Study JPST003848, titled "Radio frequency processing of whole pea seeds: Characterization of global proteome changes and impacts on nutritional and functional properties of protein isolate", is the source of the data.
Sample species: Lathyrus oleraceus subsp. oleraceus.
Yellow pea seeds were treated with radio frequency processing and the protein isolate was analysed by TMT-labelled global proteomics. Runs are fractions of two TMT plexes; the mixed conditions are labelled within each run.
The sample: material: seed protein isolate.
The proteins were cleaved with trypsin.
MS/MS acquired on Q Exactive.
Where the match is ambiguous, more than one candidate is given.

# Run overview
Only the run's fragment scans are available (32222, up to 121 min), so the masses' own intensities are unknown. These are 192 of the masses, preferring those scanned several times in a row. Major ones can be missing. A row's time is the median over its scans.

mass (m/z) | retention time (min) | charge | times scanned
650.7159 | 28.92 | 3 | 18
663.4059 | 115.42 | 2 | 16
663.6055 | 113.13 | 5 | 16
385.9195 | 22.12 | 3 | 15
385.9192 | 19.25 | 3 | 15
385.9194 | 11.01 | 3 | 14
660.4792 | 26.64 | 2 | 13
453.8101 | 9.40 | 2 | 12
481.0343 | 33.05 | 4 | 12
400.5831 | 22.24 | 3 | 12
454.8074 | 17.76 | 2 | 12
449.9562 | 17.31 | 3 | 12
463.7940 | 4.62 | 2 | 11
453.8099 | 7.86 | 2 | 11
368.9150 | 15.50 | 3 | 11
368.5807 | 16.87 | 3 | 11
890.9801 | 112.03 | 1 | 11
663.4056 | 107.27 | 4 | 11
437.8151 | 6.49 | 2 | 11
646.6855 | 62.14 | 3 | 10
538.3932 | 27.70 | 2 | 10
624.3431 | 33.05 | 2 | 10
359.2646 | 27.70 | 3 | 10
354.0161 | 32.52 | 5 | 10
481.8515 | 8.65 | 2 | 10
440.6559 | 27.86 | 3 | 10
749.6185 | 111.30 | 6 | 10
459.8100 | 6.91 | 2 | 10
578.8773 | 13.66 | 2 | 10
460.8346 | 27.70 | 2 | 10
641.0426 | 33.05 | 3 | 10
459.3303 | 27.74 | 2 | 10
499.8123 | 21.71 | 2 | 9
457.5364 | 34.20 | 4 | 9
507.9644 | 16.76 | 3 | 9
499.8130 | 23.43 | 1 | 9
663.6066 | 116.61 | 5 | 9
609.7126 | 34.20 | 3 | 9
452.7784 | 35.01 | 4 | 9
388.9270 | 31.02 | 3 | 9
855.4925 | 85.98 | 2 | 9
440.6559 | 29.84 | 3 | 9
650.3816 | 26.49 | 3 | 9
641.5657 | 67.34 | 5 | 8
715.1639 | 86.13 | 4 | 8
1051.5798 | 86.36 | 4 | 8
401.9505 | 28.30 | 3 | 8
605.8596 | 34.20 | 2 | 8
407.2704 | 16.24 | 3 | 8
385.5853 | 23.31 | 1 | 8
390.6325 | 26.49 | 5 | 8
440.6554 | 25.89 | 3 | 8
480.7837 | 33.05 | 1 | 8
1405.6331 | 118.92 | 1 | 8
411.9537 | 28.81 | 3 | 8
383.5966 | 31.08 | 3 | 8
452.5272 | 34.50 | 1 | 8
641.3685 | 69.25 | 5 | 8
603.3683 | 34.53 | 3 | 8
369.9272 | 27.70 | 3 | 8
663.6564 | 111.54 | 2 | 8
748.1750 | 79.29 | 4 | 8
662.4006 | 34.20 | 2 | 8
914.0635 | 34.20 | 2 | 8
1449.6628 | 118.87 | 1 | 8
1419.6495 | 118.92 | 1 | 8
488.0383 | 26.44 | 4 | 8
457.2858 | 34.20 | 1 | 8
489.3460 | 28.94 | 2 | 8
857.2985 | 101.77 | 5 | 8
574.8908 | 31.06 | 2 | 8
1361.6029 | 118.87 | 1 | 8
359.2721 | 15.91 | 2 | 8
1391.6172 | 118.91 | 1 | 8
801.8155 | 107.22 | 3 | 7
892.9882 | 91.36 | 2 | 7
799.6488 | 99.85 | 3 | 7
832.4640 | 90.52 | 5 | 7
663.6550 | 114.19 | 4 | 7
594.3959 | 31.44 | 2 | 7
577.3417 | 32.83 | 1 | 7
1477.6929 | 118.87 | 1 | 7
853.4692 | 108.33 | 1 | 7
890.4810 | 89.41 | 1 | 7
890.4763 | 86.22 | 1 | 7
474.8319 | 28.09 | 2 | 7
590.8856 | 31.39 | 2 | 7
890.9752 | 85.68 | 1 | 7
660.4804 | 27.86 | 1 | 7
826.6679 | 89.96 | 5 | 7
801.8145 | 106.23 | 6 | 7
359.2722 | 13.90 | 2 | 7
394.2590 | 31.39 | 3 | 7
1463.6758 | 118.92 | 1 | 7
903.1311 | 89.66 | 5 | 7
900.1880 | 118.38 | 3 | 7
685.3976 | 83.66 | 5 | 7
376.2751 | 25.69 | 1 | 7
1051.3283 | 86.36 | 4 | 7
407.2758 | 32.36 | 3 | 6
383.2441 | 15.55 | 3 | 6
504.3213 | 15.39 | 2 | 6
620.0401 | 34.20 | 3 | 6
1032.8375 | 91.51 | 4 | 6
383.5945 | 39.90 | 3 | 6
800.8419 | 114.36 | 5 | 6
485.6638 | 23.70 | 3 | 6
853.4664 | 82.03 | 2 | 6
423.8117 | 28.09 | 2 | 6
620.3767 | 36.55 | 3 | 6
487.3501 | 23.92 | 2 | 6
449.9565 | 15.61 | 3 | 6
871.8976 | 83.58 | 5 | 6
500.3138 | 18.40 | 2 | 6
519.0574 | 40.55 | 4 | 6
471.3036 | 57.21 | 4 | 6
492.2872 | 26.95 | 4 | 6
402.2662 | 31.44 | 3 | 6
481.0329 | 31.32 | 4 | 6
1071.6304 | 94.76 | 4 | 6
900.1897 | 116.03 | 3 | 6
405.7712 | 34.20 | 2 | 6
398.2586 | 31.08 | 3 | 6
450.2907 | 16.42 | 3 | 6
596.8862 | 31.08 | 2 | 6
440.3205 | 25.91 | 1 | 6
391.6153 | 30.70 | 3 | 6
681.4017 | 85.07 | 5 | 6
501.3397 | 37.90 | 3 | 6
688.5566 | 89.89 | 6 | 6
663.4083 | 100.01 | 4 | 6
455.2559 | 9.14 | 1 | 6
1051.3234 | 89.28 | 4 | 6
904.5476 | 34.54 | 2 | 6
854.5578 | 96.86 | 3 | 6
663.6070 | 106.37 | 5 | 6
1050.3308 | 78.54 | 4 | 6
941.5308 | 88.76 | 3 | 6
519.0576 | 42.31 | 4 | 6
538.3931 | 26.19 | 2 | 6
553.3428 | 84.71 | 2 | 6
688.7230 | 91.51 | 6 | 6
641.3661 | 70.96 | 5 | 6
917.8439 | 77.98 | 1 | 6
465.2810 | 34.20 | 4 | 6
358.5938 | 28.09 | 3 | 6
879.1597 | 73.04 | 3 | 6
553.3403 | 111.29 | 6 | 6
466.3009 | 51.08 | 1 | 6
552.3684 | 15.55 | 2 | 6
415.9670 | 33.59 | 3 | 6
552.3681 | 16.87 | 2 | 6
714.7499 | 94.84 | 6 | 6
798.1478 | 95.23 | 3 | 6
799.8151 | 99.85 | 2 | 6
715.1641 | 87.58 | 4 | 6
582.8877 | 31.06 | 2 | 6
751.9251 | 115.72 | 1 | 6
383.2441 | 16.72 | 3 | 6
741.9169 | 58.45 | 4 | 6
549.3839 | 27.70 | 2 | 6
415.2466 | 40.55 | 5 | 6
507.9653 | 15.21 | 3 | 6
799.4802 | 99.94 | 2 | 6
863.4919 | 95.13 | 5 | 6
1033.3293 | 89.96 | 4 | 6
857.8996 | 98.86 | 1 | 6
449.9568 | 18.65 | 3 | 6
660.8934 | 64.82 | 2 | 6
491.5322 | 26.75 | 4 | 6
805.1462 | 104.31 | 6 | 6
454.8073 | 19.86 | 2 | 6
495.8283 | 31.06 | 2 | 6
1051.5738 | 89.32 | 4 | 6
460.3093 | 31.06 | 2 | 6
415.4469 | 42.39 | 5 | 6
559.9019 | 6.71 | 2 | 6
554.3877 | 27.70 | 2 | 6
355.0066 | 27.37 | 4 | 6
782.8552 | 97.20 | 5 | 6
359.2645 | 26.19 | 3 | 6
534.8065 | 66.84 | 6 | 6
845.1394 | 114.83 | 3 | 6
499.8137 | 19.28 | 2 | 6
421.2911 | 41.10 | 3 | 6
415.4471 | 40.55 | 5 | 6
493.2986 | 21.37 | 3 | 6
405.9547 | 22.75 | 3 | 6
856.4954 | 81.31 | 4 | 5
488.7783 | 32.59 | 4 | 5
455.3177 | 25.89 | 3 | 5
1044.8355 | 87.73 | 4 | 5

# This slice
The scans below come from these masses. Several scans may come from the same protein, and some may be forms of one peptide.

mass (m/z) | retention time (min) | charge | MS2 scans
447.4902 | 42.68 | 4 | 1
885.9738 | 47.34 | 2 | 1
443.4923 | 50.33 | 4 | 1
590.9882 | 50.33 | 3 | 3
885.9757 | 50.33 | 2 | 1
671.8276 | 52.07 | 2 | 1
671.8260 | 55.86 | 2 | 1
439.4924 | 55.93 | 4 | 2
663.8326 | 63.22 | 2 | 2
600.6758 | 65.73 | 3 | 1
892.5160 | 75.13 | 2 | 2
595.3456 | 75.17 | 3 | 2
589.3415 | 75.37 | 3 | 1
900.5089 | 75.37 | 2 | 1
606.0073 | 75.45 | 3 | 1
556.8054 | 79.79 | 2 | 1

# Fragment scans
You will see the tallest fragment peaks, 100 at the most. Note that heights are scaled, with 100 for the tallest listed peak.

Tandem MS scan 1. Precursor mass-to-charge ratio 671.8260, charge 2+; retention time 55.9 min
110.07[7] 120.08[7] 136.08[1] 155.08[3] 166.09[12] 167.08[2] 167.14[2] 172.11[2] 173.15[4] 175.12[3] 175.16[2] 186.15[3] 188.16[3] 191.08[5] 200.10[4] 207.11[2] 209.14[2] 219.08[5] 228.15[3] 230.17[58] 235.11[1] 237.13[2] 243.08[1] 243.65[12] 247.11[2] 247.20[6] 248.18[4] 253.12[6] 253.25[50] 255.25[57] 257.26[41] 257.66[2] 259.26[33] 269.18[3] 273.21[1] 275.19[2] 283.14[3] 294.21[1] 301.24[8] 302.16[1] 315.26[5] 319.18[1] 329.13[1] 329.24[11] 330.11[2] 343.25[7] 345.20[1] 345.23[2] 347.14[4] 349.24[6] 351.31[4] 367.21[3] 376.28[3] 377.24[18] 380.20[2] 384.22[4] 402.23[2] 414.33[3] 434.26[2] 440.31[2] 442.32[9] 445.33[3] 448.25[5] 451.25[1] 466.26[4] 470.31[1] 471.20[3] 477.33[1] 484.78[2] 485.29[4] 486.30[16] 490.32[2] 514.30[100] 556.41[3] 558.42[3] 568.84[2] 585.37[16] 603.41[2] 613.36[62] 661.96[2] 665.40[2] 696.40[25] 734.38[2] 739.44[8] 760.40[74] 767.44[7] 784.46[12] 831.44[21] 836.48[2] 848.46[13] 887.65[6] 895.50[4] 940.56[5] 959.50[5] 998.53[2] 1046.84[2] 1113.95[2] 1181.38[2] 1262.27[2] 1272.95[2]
Peak assignments:
imm. H	110.07
imm. F	120.08
y1	166.09
intact tag	230.17
y2-H2O	235.11
y2	253.12
int(M(ox)AQ)	347.14
a1	349.24
b1	377.24
a2	486.30
b2	514.30
a3	585.37
b3	613.36
b4-CH4SO	696.40
b4	760.40
b5-CH4SO	767.44
b5	831.44
b6-CH4SO	895.50
b6	959.50
Assignment: (tmt)-FHVM(ox)AQMSF - 99%

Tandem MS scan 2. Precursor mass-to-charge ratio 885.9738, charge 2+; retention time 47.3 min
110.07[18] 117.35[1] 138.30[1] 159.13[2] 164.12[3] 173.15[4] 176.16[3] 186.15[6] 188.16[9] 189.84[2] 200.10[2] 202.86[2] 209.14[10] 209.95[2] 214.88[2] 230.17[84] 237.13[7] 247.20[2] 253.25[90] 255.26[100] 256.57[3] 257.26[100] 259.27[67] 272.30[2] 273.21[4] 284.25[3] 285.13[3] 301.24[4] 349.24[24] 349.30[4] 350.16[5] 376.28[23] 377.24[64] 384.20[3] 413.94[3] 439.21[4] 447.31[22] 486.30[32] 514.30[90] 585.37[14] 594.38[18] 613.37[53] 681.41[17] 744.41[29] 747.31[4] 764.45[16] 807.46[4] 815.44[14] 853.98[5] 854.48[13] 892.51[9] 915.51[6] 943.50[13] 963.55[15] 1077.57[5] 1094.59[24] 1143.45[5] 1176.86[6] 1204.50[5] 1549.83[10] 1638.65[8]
Compared with scan 1, the neutral mass is about 428.30 Da heavier. Recurring here: scan 1's b1, b2 and b3. Shifted by that mass: scan 1's y1 to 594.38 (y3 here), y2 to 681.41 (y4 here).
Peak assignments:
imm. H	110.07
intact tag	230.17
a1	349.24
y1	376.28
b1	377.24
int(HVMA)	439.21
y2	447.31
a2	486.30
b2	514.30
a3	585.37
y3	594.38
b3	613.37
y4	681.41
b4	744.41
y5-CH4SO	764.45
b5	815.44
precursor-CH4SO++	853.98
y6-CH4SO	892.51
a6	915.51
b6	943.50
y7-CH4SO	963.55
y8-CH4SO	1094.59
Assignment: (tmt)-FHVMAQM(ox)SFAK(tmt) - 99%

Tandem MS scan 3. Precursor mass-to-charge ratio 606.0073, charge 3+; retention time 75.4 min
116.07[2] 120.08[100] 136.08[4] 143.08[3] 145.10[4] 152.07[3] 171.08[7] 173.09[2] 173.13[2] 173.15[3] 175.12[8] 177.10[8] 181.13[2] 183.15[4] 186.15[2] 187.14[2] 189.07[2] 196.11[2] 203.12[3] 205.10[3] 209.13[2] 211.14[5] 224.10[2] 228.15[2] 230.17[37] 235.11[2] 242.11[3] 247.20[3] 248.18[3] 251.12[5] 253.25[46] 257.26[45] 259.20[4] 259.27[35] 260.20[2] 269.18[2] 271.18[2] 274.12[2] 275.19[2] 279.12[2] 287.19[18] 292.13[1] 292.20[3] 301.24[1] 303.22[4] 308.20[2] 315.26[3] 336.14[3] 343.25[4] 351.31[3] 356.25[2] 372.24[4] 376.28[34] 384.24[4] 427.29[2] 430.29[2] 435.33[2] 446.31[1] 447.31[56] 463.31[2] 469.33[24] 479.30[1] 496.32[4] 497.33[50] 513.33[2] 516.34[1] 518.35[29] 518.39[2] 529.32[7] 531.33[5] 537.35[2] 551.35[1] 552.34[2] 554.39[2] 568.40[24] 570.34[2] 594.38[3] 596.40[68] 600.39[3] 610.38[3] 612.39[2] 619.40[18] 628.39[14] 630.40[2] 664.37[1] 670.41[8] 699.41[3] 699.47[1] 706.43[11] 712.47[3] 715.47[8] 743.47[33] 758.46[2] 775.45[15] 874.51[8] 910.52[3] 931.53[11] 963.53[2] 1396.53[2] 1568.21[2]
Peak assignments: nothing assigned
Assignment: none found

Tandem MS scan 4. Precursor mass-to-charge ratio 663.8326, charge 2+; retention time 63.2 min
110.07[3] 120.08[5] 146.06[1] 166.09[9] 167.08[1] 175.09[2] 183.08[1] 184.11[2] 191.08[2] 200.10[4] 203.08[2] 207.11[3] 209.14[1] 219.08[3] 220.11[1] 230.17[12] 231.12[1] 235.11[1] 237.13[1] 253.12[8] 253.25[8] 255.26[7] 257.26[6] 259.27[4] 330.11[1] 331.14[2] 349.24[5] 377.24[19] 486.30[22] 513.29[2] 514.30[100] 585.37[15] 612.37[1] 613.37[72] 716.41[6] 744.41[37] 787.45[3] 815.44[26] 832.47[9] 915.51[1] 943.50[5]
Compared with scan 1, the neutral mass is about 15.99 Da lighter. The peaks in common include scan 1's b1, b2, b3, y1 and y2. Shifted by that mass: that scan's b4 to 744.41, b5 to 815.44, b6 to 943.50.
Peak assignments:
imm. H	110.07
imm. F	120.08
y1	166.09
int(MA-CO)	175.09
int(MS-CO)	191.08
int(AQ)	200.10
int(MA)	203.08
int(HV-CO)	209.14
int(MS)	219.08
intact tag	230.17
int(VM)	231.12
y2-H2O	235.11
int(HV)	237.13
y2	253.12
int(MAQ)	331.14
a1	349.24
b1	377.24
a2	486.30
b2	514.30
a3	585.37
b3	613.37
a4	716.41
b4	744.41
a5	787.45
b5	815.44
a6	915.51
b6	943.50
Assignment: (tmt)-FHVMAQMSF - 99%

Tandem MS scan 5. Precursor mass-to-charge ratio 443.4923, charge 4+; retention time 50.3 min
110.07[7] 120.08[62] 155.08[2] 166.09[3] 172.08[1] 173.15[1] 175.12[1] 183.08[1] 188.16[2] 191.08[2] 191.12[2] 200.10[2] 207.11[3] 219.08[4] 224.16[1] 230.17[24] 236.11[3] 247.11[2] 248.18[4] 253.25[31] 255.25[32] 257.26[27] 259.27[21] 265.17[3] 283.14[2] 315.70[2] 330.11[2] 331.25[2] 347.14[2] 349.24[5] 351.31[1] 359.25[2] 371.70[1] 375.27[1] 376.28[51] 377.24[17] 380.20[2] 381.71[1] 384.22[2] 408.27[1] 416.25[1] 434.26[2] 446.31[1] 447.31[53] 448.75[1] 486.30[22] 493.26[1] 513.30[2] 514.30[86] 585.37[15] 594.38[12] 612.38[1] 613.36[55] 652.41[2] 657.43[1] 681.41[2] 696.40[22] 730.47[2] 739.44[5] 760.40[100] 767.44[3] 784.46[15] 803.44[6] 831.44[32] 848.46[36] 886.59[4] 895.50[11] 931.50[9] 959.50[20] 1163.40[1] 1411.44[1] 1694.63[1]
Same neutral mass as scan 2, at another charge, but 3 min later. A modification may sit on another residue here, which would move the fragments between the two sites. Recurring here: that scan's b1, b2, b3, y1, y2, y3 and y4.
Peak assignments:
imm. H	110.07
imm. F	120.08
int(M(ox)A-CO)	191.08
int(AQ)	200.10
int(M(ox)A)	219.08
y2++	224.16
intact tag	230.17
int(VM(ox))	247.11
int(M(ox)AQ)	347.14
a1	349.24
y1-NH3	359.25
b4-H2O++	371.70
y1	376.28
b1	377.24
y2	447.31
a2	486.30
b2	514.30
a3	585.37
y3	594.38
b3	613.36
y4	681.41
b4-CH4SO	696.40
b4	760.40
b5-CH4SO	767.44
a5	803.44
b5	831.44
b6-CH4SO	895.50
a6	931.50
b6	959.50
Assignment: (tmt)-FHVM(ox)AQMSFAK(tmt) - 99%

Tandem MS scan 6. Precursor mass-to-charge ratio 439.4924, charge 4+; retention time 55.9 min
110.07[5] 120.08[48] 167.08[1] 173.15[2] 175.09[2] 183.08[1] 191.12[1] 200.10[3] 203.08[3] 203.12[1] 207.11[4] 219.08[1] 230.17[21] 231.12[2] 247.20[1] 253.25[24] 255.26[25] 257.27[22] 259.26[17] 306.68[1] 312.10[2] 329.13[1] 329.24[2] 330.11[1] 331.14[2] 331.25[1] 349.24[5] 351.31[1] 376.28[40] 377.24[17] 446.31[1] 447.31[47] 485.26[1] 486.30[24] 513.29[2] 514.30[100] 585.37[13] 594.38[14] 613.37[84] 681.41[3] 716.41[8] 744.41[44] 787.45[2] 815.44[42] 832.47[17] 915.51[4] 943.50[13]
Compared with scan 2, this peptide measures about 15.99 Da lighter. The peaks in common include scan 2's b3, b4, b5, b6, y1, y2, y3 and y4.
Peak assignments:
imm. H	110.07
imm. F	120.08
int(MA-CO)	175.09
int(AQ)	200.10
int(MA)	203.08
int(VM-CO)	203.12
int(MS)	219.08
intact tag	230.17
int(VM)	231.12
int(MAQ)	331.14
a1	349.24
y1	376.28
b1	377.24
y2	447.31
a2	486.30
b2	514.30
a3	585.37
y3	594.38
b3	613.37
y4	681.41
a4	716.41
b4	744.41
a5	787.45
b5	815.44
a6	915.51
b6	943.50
Assignment: (tmt)-FHVMAQMSFAK(tmt) - 99%

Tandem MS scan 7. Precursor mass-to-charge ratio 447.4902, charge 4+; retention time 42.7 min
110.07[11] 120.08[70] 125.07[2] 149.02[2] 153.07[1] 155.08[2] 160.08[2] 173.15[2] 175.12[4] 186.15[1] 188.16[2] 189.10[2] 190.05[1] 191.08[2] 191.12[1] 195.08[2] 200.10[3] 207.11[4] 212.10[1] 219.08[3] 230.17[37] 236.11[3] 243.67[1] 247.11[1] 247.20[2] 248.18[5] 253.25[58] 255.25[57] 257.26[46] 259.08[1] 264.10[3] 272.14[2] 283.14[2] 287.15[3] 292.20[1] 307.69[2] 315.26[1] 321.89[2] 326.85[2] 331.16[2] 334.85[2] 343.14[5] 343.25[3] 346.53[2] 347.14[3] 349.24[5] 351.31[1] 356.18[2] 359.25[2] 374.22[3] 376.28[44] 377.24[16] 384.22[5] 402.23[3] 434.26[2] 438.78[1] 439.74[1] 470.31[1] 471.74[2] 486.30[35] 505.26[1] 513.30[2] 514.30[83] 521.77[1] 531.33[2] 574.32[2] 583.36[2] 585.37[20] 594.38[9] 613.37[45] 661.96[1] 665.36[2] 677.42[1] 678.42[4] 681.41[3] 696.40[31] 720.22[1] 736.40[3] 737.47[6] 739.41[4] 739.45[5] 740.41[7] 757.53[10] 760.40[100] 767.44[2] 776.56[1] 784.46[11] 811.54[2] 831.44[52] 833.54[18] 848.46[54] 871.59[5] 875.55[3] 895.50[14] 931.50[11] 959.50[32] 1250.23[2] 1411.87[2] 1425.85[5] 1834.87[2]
Compared with scan 5, this peptide measures about 15.99 Da heavier. Shared peaks include that scan's b2, b3, b4, b5, b6, y1, y3 and y4.
Peak assignments:
imm. H	110.07
imm. F	120.08
int(M(ox)A-CO)	191.08
int(AQ)	200.10
int(M(ox)A)	219.08
intact tag	230.17
int(VM(ox))	247.11
int(M(ox)AQ)	347.14
a1	349.24
y1-NH3	359.25
y1	376.28
b1	377.24
b6-NH3++	471.74
a2	486.30
b2	514.30
a3	585.37
y3	594.38
b3	613.37
y4	681.41
b4-CH4SO	696.40
b4	760.40
b5-CH4SO	767.44
b5	831.44
b6-CH4SO	895.50
a6	931.50
b6	959.50
Assignment: (tmt)-FHVM(ox)AQM(ox)SFAK(tmt) - 99%

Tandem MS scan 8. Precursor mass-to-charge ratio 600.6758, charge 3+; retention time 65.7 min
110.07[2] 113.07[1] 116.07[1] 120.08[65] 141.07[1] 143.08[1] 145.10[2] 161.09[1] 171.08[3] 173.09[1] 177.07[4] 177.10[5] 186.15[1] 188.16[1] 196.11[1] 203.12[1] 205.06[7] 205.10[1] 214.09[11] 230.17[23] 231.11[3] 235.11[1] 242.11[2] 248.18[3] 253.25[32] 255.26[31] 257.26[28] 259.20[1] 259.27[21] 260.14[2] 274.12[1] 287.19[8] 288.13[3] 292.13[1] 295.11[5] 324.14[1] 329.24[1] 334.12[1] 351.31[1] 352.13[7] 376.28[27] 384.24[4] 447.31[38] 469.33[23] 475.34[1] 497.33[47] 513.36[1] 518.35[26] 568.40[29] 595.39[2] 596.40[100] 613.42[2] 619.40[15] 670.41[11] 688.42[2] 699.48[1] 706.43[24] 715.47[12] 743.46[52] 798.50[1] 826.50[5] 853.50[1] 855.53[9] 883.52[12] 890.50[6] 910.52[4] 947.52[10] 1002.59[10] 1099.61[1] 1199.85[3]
Peak assignments:
imm. F	120.08
int(AA)	143.08
int(TA-CO)	145.10
int(TA)	173.09
int(M(ox)G-CO)	177.07
int(GF-CO)	177.10
int(M(ox)G)	205.06
int(GF)	205.10
intact tag	230.17
int(FS)	235.11
a1	259.20
int(GFS-H2O)	274.12
b1	287.19
int(GFS)	292.13
int(FM(ox))	295.11
int(FM(ox)G)	352.13
y1	376.28
b2	384.24
y2	447.31
a3	469.33
b3	497.33
y3	518.35
a4	568.40
b4	596.40
y4	619.40
y5-H2O	688.42
y5	706.43
a5	715.47
b5	743.46
b6-CH4SO	826.50
y6	853.50
b7-CH4SO	883.52
b6	890.50
y7	910.52
b7	947.52
Assignment: (tmt)-GPLVFM(ox)GFSTAAK(tmt) - 99%

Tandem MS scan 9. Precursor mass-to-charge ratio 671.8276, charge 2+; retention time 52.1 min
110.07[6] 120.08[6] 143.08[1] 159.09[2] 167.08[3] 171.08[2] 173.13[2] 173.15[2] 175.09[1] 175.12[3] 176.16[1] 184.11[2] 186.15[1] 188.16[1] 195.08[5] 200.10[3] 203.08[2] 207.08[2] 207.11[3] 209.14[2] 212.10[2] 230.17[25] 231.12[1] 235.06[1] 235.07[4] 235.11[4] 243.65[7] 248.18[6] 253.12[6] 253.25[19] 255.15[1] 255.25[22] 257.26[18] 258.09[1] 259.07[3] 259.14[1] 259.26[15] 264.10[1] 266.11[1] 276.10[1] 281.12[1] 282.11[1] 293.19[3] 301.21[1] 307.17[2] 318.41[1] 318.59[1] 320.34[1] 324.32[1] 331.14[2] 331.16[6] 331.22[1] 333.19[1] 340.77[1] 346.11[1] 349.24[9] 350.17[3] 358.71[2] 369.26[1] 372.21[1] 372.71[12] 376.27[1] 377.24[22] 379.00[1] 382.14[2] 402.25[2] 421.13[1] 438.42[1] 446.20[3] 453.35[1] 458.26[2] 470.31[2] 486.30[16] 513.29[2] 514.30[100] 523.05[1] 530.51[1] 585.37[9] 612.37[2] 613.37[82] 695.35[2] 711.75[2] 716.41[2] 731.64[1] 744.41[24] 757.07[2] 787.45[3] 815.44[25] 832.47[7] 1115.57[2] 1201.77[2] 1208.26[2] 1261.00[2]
The same precursor as scan 1, but 4 min earlier. A modification may sit on another residue here, which would move the fragments between the two sites. Shared peaks include that scan's b1, b2, b3 and y2.
Peak assignments:
imm. H	110.07
imm. F	120.08
int(MA-CO)	175.09
int(AQ)	200.10
int(MA)	203.08
int(M(ox)S-CO)	207.08
intact tag	230.17
int(VM)	231.12
int(M(ox)S)	235.07
y2-H2O	235.11
y2	253.12
int(QM(ox))	276.10
int(MAQ)	331.14
a1	349.24
b4++	372.71
b1	377.24
y3-H2O	382.14
a2	486.30
b2	514.30
a3	585.37
b3	613.37
a4	716.41
b4	744.41
a5	787.45
b5	815.44
Assignment: (tmt)-FHVMAQM(ox)SF - 95%

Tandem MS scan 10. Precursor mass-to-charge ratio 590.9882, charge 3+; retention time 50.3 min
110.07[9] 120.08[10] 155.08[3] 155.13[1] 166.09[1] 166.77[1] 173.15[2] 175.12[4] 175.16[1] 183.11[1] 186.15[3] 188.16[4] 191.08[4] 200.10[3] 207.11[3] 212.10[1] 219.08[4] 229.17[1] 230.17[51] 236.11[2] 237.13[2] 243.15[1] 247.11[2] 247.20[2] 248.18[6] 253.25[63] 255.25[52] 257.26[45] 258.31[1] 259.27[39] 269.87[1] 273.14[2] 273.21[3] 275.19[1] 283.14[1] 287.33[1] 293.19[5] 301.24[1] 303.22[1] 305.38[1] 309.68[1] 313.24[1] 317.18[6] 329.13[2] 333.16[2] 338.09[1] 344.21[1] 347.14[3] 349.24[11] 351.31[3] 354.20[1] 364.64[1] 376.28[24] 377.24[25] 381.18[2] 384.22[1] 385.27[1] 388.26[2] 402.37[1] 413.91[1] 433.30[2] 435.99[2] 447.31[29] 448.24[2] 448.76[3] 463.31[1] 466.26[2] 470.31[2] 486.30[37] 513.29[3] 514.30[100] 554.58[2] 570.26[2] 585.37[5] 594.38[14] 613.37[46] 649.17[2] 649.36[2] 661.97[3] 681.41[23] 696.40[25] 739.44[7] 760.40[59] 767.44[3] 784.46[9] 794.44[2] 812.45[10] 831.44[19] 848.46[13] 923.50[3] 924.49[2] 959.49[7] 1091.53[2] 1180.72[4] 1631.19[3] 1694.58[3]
The same neutral mass as scan 5, in a different charge state and at about the same time. Recurring here: that scan's b3, b4, b5, b6, y1, y2, y3 and y4.
Peak assignments:
imm. H	110.07
imm. F	120.08
int(M(ox)A-CO)	191.08
int(AQ)	200.10
int(M(ox)A)	219.08
intact tag	230.17
int(HV)	237.13
int(VM(ox))	247.11
int(M(ox)AQ)	347.14
a1	349.24
y1	376.28
b1	377.24
y2	447.31
a2	486.30
b2	514.30
a3	585.37
y3	594.38
b3	613.37
y4	681.41
b4-CH4SO	696.40
b4	760.40
b5-CH4SO	767.44
y5-H2O	794.44
y5	812.45
b5	831.44
b6	959.49
Assignment: (tmt)-FHVM(ox)AQMSFAK(tmt) - 99%

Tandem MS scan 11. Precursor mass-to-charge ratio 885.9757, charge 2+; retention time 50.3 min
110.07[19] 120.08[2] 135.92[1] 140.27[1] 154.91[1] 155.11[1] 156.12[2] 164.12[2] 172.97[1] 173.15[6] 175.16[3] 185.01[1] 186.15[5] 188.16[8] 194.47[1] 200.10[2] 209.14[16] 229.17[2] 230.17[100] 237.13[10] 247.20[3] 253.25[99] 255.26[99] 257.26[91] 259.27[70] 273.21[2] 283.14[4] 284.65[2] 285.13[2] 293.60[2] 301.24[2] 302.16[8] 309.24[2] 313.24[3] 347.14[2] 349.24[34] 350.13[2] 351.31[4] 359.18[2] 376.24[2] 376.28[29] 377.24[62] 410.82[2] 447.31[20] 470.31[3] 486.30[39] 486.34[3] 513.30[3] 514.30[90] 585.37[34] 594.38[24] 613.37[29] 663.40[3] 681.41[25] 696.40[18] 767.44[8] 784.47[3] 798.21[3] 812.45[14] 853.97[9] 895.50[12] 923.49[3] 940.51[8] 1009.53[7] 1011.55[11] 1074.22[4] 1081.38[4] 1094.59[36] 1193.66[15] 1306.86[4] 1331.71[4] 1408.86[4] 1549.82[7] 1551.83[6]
Same neutral mass as scan 5, at another charge and at about the same time. The peaks in common include scan 5's b1, b2, b3, y1, y2, y3 and y4.
Peak assignments:
imm. H	110.07
imm. F	120.08
intact tag	230.17
int(M(ox)AQ)	347.14
a1	349.24
y1	376.28
b1	377.24
y2	447.31
a2	486.30
b2	514.30
a3	585.37
y3	594.38
b3	613.37
y4-H2O	663.40
y4	681.41
b4-CH4SO	696.40
b5-CH4SO	767.44
y5	812.45
precursor-CH4SO++	853.97
b6-CH4SO	895.50
y6-NH3	923.49
y6	940.51
y7	1011.55
y8-CH4SO	1094.59
y9-CH4SO	1193.66
Assignment: (tmt)-FHVM(ox)AQMSFAK(tmt) - 99%

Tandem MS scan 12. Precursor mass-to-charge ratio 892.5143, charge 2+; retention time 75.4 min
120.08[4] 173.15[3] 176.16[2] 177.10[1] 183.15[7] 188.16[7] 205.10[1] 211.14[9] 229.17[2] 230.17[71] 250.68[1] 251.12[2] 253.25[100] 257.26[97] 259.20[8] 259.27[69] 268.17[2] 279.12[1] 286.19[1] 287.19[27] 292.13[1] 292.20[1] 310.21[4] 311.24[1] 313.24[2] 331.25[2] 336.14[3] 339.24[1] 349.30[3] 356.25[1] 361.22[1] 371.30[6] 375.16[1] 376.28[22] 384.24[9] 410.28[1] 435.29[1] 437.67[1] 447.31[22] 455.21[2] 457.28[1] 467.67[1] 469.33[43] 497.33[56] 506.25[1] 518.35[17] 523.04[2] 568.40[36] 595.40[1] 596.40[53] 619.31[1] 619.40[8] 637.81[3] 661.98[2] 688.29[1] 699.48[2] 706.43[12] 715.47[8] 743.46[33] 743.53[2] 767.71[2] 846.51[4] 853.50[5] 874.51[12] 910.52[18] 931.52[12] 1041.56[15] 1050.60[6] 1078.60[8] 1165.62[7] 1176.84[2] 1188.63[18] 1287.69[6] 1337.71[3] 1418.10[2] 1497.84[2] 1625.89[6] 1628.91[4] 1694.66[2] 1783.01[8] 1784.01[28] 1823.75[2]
Against scan 8, the neutral mass is about 15.99 Da lighter. Recurring here: that scan's b5, y1, y2, y3, y4, y5, y6 and y7. Moved by the same mass: that scan's b6 to 874.51, b7 to 931.52.
Peak assignments:
imm. F	120.08
int(GF-CO)	177.10
int(PL-CO)	183.15
int(GF)	205.10
int(PL)	211.14
intact tag	230.17
int(FM-CO)	251.12
a1	259.20
int(FM)	279.12
b1	287.19
int(GFS)	292.13
int(PLV)	310.21
int(FMG)	336.14
a2	356.25
y1	376.28
b2	384.24
y2	447.31
int(PLVF)	457.28
a3	469.33
b3	497.33
y3	518.35
a4	568.40
b4	596.40
y4	619.40
y5	706.43
a5	715.47
b5	743.46
a6	846.51
y6	853.50
b6	874.51
y7	910.52
b7	931.52
y8	1041.56
a8	1050.60
b8	1078.60
b9	1165.62
y9	1188.63
y10	1287.69
b11	1337.71
y12	1497.84
precursor	1784.01
Assignment: (tmt)-GPLVFMGFSTAAK(tmt) - 99%

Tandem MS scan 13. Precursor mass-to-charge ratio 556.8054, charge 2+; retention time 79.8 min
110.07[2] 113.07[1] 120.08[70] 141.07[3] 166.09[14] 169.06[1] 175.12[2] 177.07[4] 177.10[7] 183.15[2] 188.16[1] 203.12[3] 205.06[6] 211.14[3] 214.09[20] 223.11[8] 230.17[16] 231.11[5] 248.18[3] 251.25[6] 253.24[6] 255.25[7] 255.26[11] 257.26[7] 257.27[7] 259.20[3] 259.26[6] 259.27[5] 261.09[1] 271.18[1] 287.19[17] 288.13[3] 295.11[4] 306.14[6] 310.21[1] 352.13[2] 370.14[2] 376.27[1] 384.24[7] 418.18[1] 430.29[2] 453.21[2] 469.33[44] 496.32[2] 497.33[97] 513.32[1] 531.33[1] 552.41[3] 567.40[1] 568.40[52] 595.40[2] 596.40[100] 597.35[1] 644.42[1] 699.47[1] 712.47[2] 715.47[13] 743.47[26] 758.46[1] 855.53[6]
Against scan 8, this peptide measures about 687.41 Da lighter. Recurring here: that scan's b1, b2, b3, b4 and b5. Shifted by that mass: scan 8's y6 to 166.09 (y1 here), y7 to 223.11 (y2 here).
Peak assignments:
imm. F	120.08
y1	166.09
int(M(ox)G-CO)	177.07
int(PL-CO)	183.15
int(M(ox)G)	205.06
int(PL)	211.14
y2	223.11
intact tag	230.17
a1	259.20
b1	287.19
int(FM(ox))	295.11
y3-CH4SO	306.14
int(PLV)	310.21
y3-H2O	352.13
y3	370.14
b2	384.24
y4-CH4SO	453.21
a3	469.33
b3	497.33
a4	568.40
b4	596.40
a5	715.47
b5	743.47
Assignment: (tmt)-GPLVFM(ox)GF - 99%

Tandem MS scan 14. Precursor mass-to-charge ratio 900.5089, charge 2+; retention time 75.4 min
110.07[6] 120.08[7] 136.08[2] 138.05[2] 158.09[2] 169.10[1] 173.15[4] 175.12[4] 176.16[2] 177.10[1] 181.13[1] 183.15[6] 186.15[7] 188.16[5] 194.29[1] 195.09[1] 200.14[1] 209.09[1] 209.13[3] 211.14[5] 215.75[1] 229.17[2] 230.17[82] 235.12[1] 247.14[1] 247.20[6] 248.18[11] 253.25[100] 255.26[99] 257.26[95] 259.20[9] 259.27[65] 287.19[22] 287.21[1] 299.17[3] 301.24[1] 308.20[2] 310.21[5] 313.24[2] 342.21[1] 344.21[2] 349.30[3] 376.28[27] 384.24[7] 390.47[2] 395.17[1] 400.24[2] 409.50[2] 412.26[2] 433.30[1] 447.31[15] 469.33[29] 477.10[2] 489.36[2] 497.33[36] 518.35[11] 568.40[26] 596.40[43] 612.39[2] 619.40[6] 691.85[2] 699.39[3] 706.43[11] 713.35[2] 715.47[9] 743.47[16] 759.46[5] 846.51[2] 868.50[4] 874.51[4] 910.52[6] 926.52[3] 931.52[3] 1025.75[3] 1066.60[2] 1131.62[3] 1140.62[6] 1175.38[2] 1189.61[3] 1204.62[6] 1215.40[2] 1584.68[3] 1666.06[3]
Same neutral mass as scan 8, at another charge, but 10 min later. Shared peaks include that scan's b4, b5, y1, y2, y3, y4, y5 and y7.
Peak assignments:
imm. F	120.08
intact tag	230.17
a1	259.20
b1	287.19
int(PLV)	310.21
y1	376.28
b2	384.24
y2	447.31
a3	469.33
b3	497.33
y3	518.35
a4	568.40
b4	596.40
y4	619.40
y5	706.43
a5	715.47
b5	743.47
precursor-CH4SO++	868.50
y7	910.52
y9-CH4SO	1140.62
y9	1204.62
Assignment: (tmt)-GPLVFM(ox)GFSTAAK(tmt) - 99%

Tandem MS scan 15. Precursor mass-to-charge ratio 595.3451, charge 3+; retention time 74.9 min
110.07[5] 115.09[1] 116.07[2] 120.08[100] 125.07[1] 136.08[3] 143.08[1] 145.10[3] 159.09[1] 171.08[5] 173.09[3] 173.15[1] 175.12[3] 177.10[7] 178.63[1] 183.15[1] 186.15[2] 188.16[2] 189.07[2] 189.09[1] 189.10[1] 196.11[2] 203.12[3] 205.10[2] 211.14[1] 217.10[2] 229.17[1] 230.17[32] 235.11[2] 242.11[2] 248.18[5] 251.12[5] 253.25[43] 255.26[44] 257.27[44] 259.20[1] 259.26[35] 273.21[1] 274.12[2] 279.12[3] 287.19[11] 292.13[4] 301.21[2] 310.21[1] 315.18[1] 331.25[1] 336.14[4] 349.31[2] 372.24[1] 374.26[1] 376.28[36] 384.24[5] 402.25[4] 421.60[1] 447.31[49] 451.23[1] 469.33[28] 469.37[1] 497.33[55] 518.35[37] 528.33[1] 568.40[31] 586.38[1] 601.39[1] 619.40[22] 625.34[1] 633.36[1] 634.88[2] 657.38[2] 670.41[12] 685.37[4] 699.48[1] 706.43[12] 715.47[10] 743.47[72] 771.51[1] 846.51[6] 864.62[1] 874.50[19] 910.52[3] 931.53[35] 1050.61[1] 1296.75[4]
Same neutral mass as scan 12, at another charge. Recurring here: scan 12's b6, b7, y1, y2, y3, y4, y5 and y7.
Peak assignments:
int(AA-CO)	115.09
imm. F	120.08
int(AA)	143.08
int(TA-CO)	145.10
int(ST-H2O)	171.08
int(TA)	173.09
int(GF-CO)	177.10
int(PL-CO)	183.15
int(MG)	189.07
int(ST)	189.09
int(GF)	205.10
int(PL)	211.14
int(FS-H2O)	217.10
intact tag	230.17
int(FS)	235.11
int(FM-CO)	251.12
a1	259.20
int(GFS-H2O)	274.12
int(FM)	279.12
b1	287.19
int(GFS)	292.13
int(PLV)	310.21
int(FMG)	336.14
y1	376.28
b2	384.24
y2	447.31
a3	469.33
b3	497.33
y3	518.35
y4-H2O	601.39
y4	619.40
y5	706.43
a5	715.47
b5	743.47
a6	846.51
b6	874.50
y7	910.52
b7	931.53
Assignment: (tmt)-GPLVFMGFSTAAK(tmt) - 99%

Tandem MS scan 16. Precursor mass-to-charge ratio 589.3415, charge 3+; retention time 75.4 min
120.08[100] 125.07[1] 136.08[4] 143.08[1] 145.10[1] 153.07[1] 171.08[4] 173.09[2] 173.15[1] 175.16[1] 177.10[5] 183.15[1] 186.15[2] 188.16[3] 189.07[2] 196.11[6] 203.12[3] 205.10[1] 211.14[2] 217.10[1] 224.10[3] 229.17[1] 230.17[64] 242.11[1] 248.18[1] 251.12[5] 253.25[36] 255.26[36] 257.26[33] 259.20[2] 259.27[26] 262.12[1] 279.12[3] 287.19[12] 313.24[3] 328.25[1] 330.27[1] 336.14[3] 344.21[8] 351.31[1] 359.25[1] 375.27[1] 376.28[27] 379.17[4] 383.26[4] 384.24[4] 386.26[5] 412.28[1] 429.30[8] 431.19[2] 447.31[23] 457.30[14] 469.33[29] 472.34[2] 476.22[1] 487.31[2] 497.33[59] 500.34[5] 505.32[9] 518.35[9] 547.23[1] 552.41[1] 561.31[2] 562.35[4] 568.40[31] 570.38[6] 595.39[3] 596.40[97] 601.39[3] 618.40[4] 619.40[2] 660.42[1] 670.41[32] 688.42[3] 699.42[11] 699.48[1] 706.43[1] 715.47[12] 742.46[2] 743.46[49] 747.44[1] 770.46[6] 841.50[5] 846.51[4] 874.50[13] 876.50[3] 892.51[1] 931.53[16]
Peak assignments: nothing assigned
Assignment: none found

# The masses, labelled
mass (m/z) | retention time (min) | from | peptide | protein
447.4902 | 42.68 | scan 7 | (tmt)-FHVM(ox)AQM(ox)SFAK(tmt) | Cupin type-1 domain-containing protein (A0A9D5BCZ9)
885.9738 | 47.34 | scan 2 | (tmt)-FHVMAQM(ox)SFAK(tmt) | Cupin type-1 domain-containing protein (A0A9D5BCZ9)
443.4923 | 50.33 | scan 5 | (tmt)-FHVM(ox)AQMSFAK(tmt) | Cupin type-1 domain-containing protein (A0A9D5BCZ9)
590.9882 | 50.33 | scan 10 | (tmt)-FHVM(ox)AQMSFAK(tmt) | Cupin type-1 domain-containing protein (A0A9D5BCZ9)
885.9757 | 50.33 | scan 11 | (tmt)-FHVM(ox)AQMSFAK(tmt) | Cupin type-1 domain-containing protein (A0A9D5BCZ9)
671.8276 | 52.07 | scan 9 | (tmt)-FHVMAQM(ox)SF | Cupin type-1 domain-containing protein (A0A9D5BCZ9)
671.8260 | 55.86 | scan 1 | (tmt)-FHVM(ox)AQMSF | Cupin type-1 domain-containing protein (A0A9D5BCZ9)
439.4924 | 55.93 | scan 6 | (tmt)-FHVMAQMSFAK(tmt) | Cupin type-1 domain-containing protein (A0A9D5BCZ9)
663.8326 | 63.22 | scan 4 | (tmt)-FHVMAQMSF | Cupin type-1 domain-containing protein (A0A9D5BCZ9)
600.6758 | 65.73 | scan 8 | (tmt)-GPLVFM(ox)GFSTAAK(tmt) | Cupin type-1 domain-containing protein (A0A9D5BCZ9)
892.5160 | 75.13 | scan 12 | (tmt)-GPLVFMGFSTAAK(tmt) | Cupin type-1 domain-containing protein (A0A9D5BCZ9)
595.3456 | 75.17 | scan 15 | (tmt)-GPLVFMGFSTAAK(tmt) | Cupin type-1 domain-containing protein (A0A9D5BCZ9)
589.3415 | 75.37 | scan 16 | not assigned | -
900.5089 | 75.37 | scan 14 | (tmt)-GPLVFM(ox)GFSTAAK(tmt) | Cupin type-1 domain-containing protein (A0A9D5BCZ9)
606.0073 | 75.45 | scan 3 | not assigned | -
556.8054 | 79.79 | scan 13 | (tmt)-GPLVFM(ox)GF | Cupin type-1 domain-containing protein (A0A9D5BCZ9)

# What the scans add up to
- Scans 1, 2, 4, 5, 6, 7, 8, 9, 10, 11, 12, 13, 14 and 15: 4 peptides of Cupin type-1 domain-containing protein (KIW84_024656, A0A9D5BCZ9). These scans cover residues 341-364 of its 822 residues.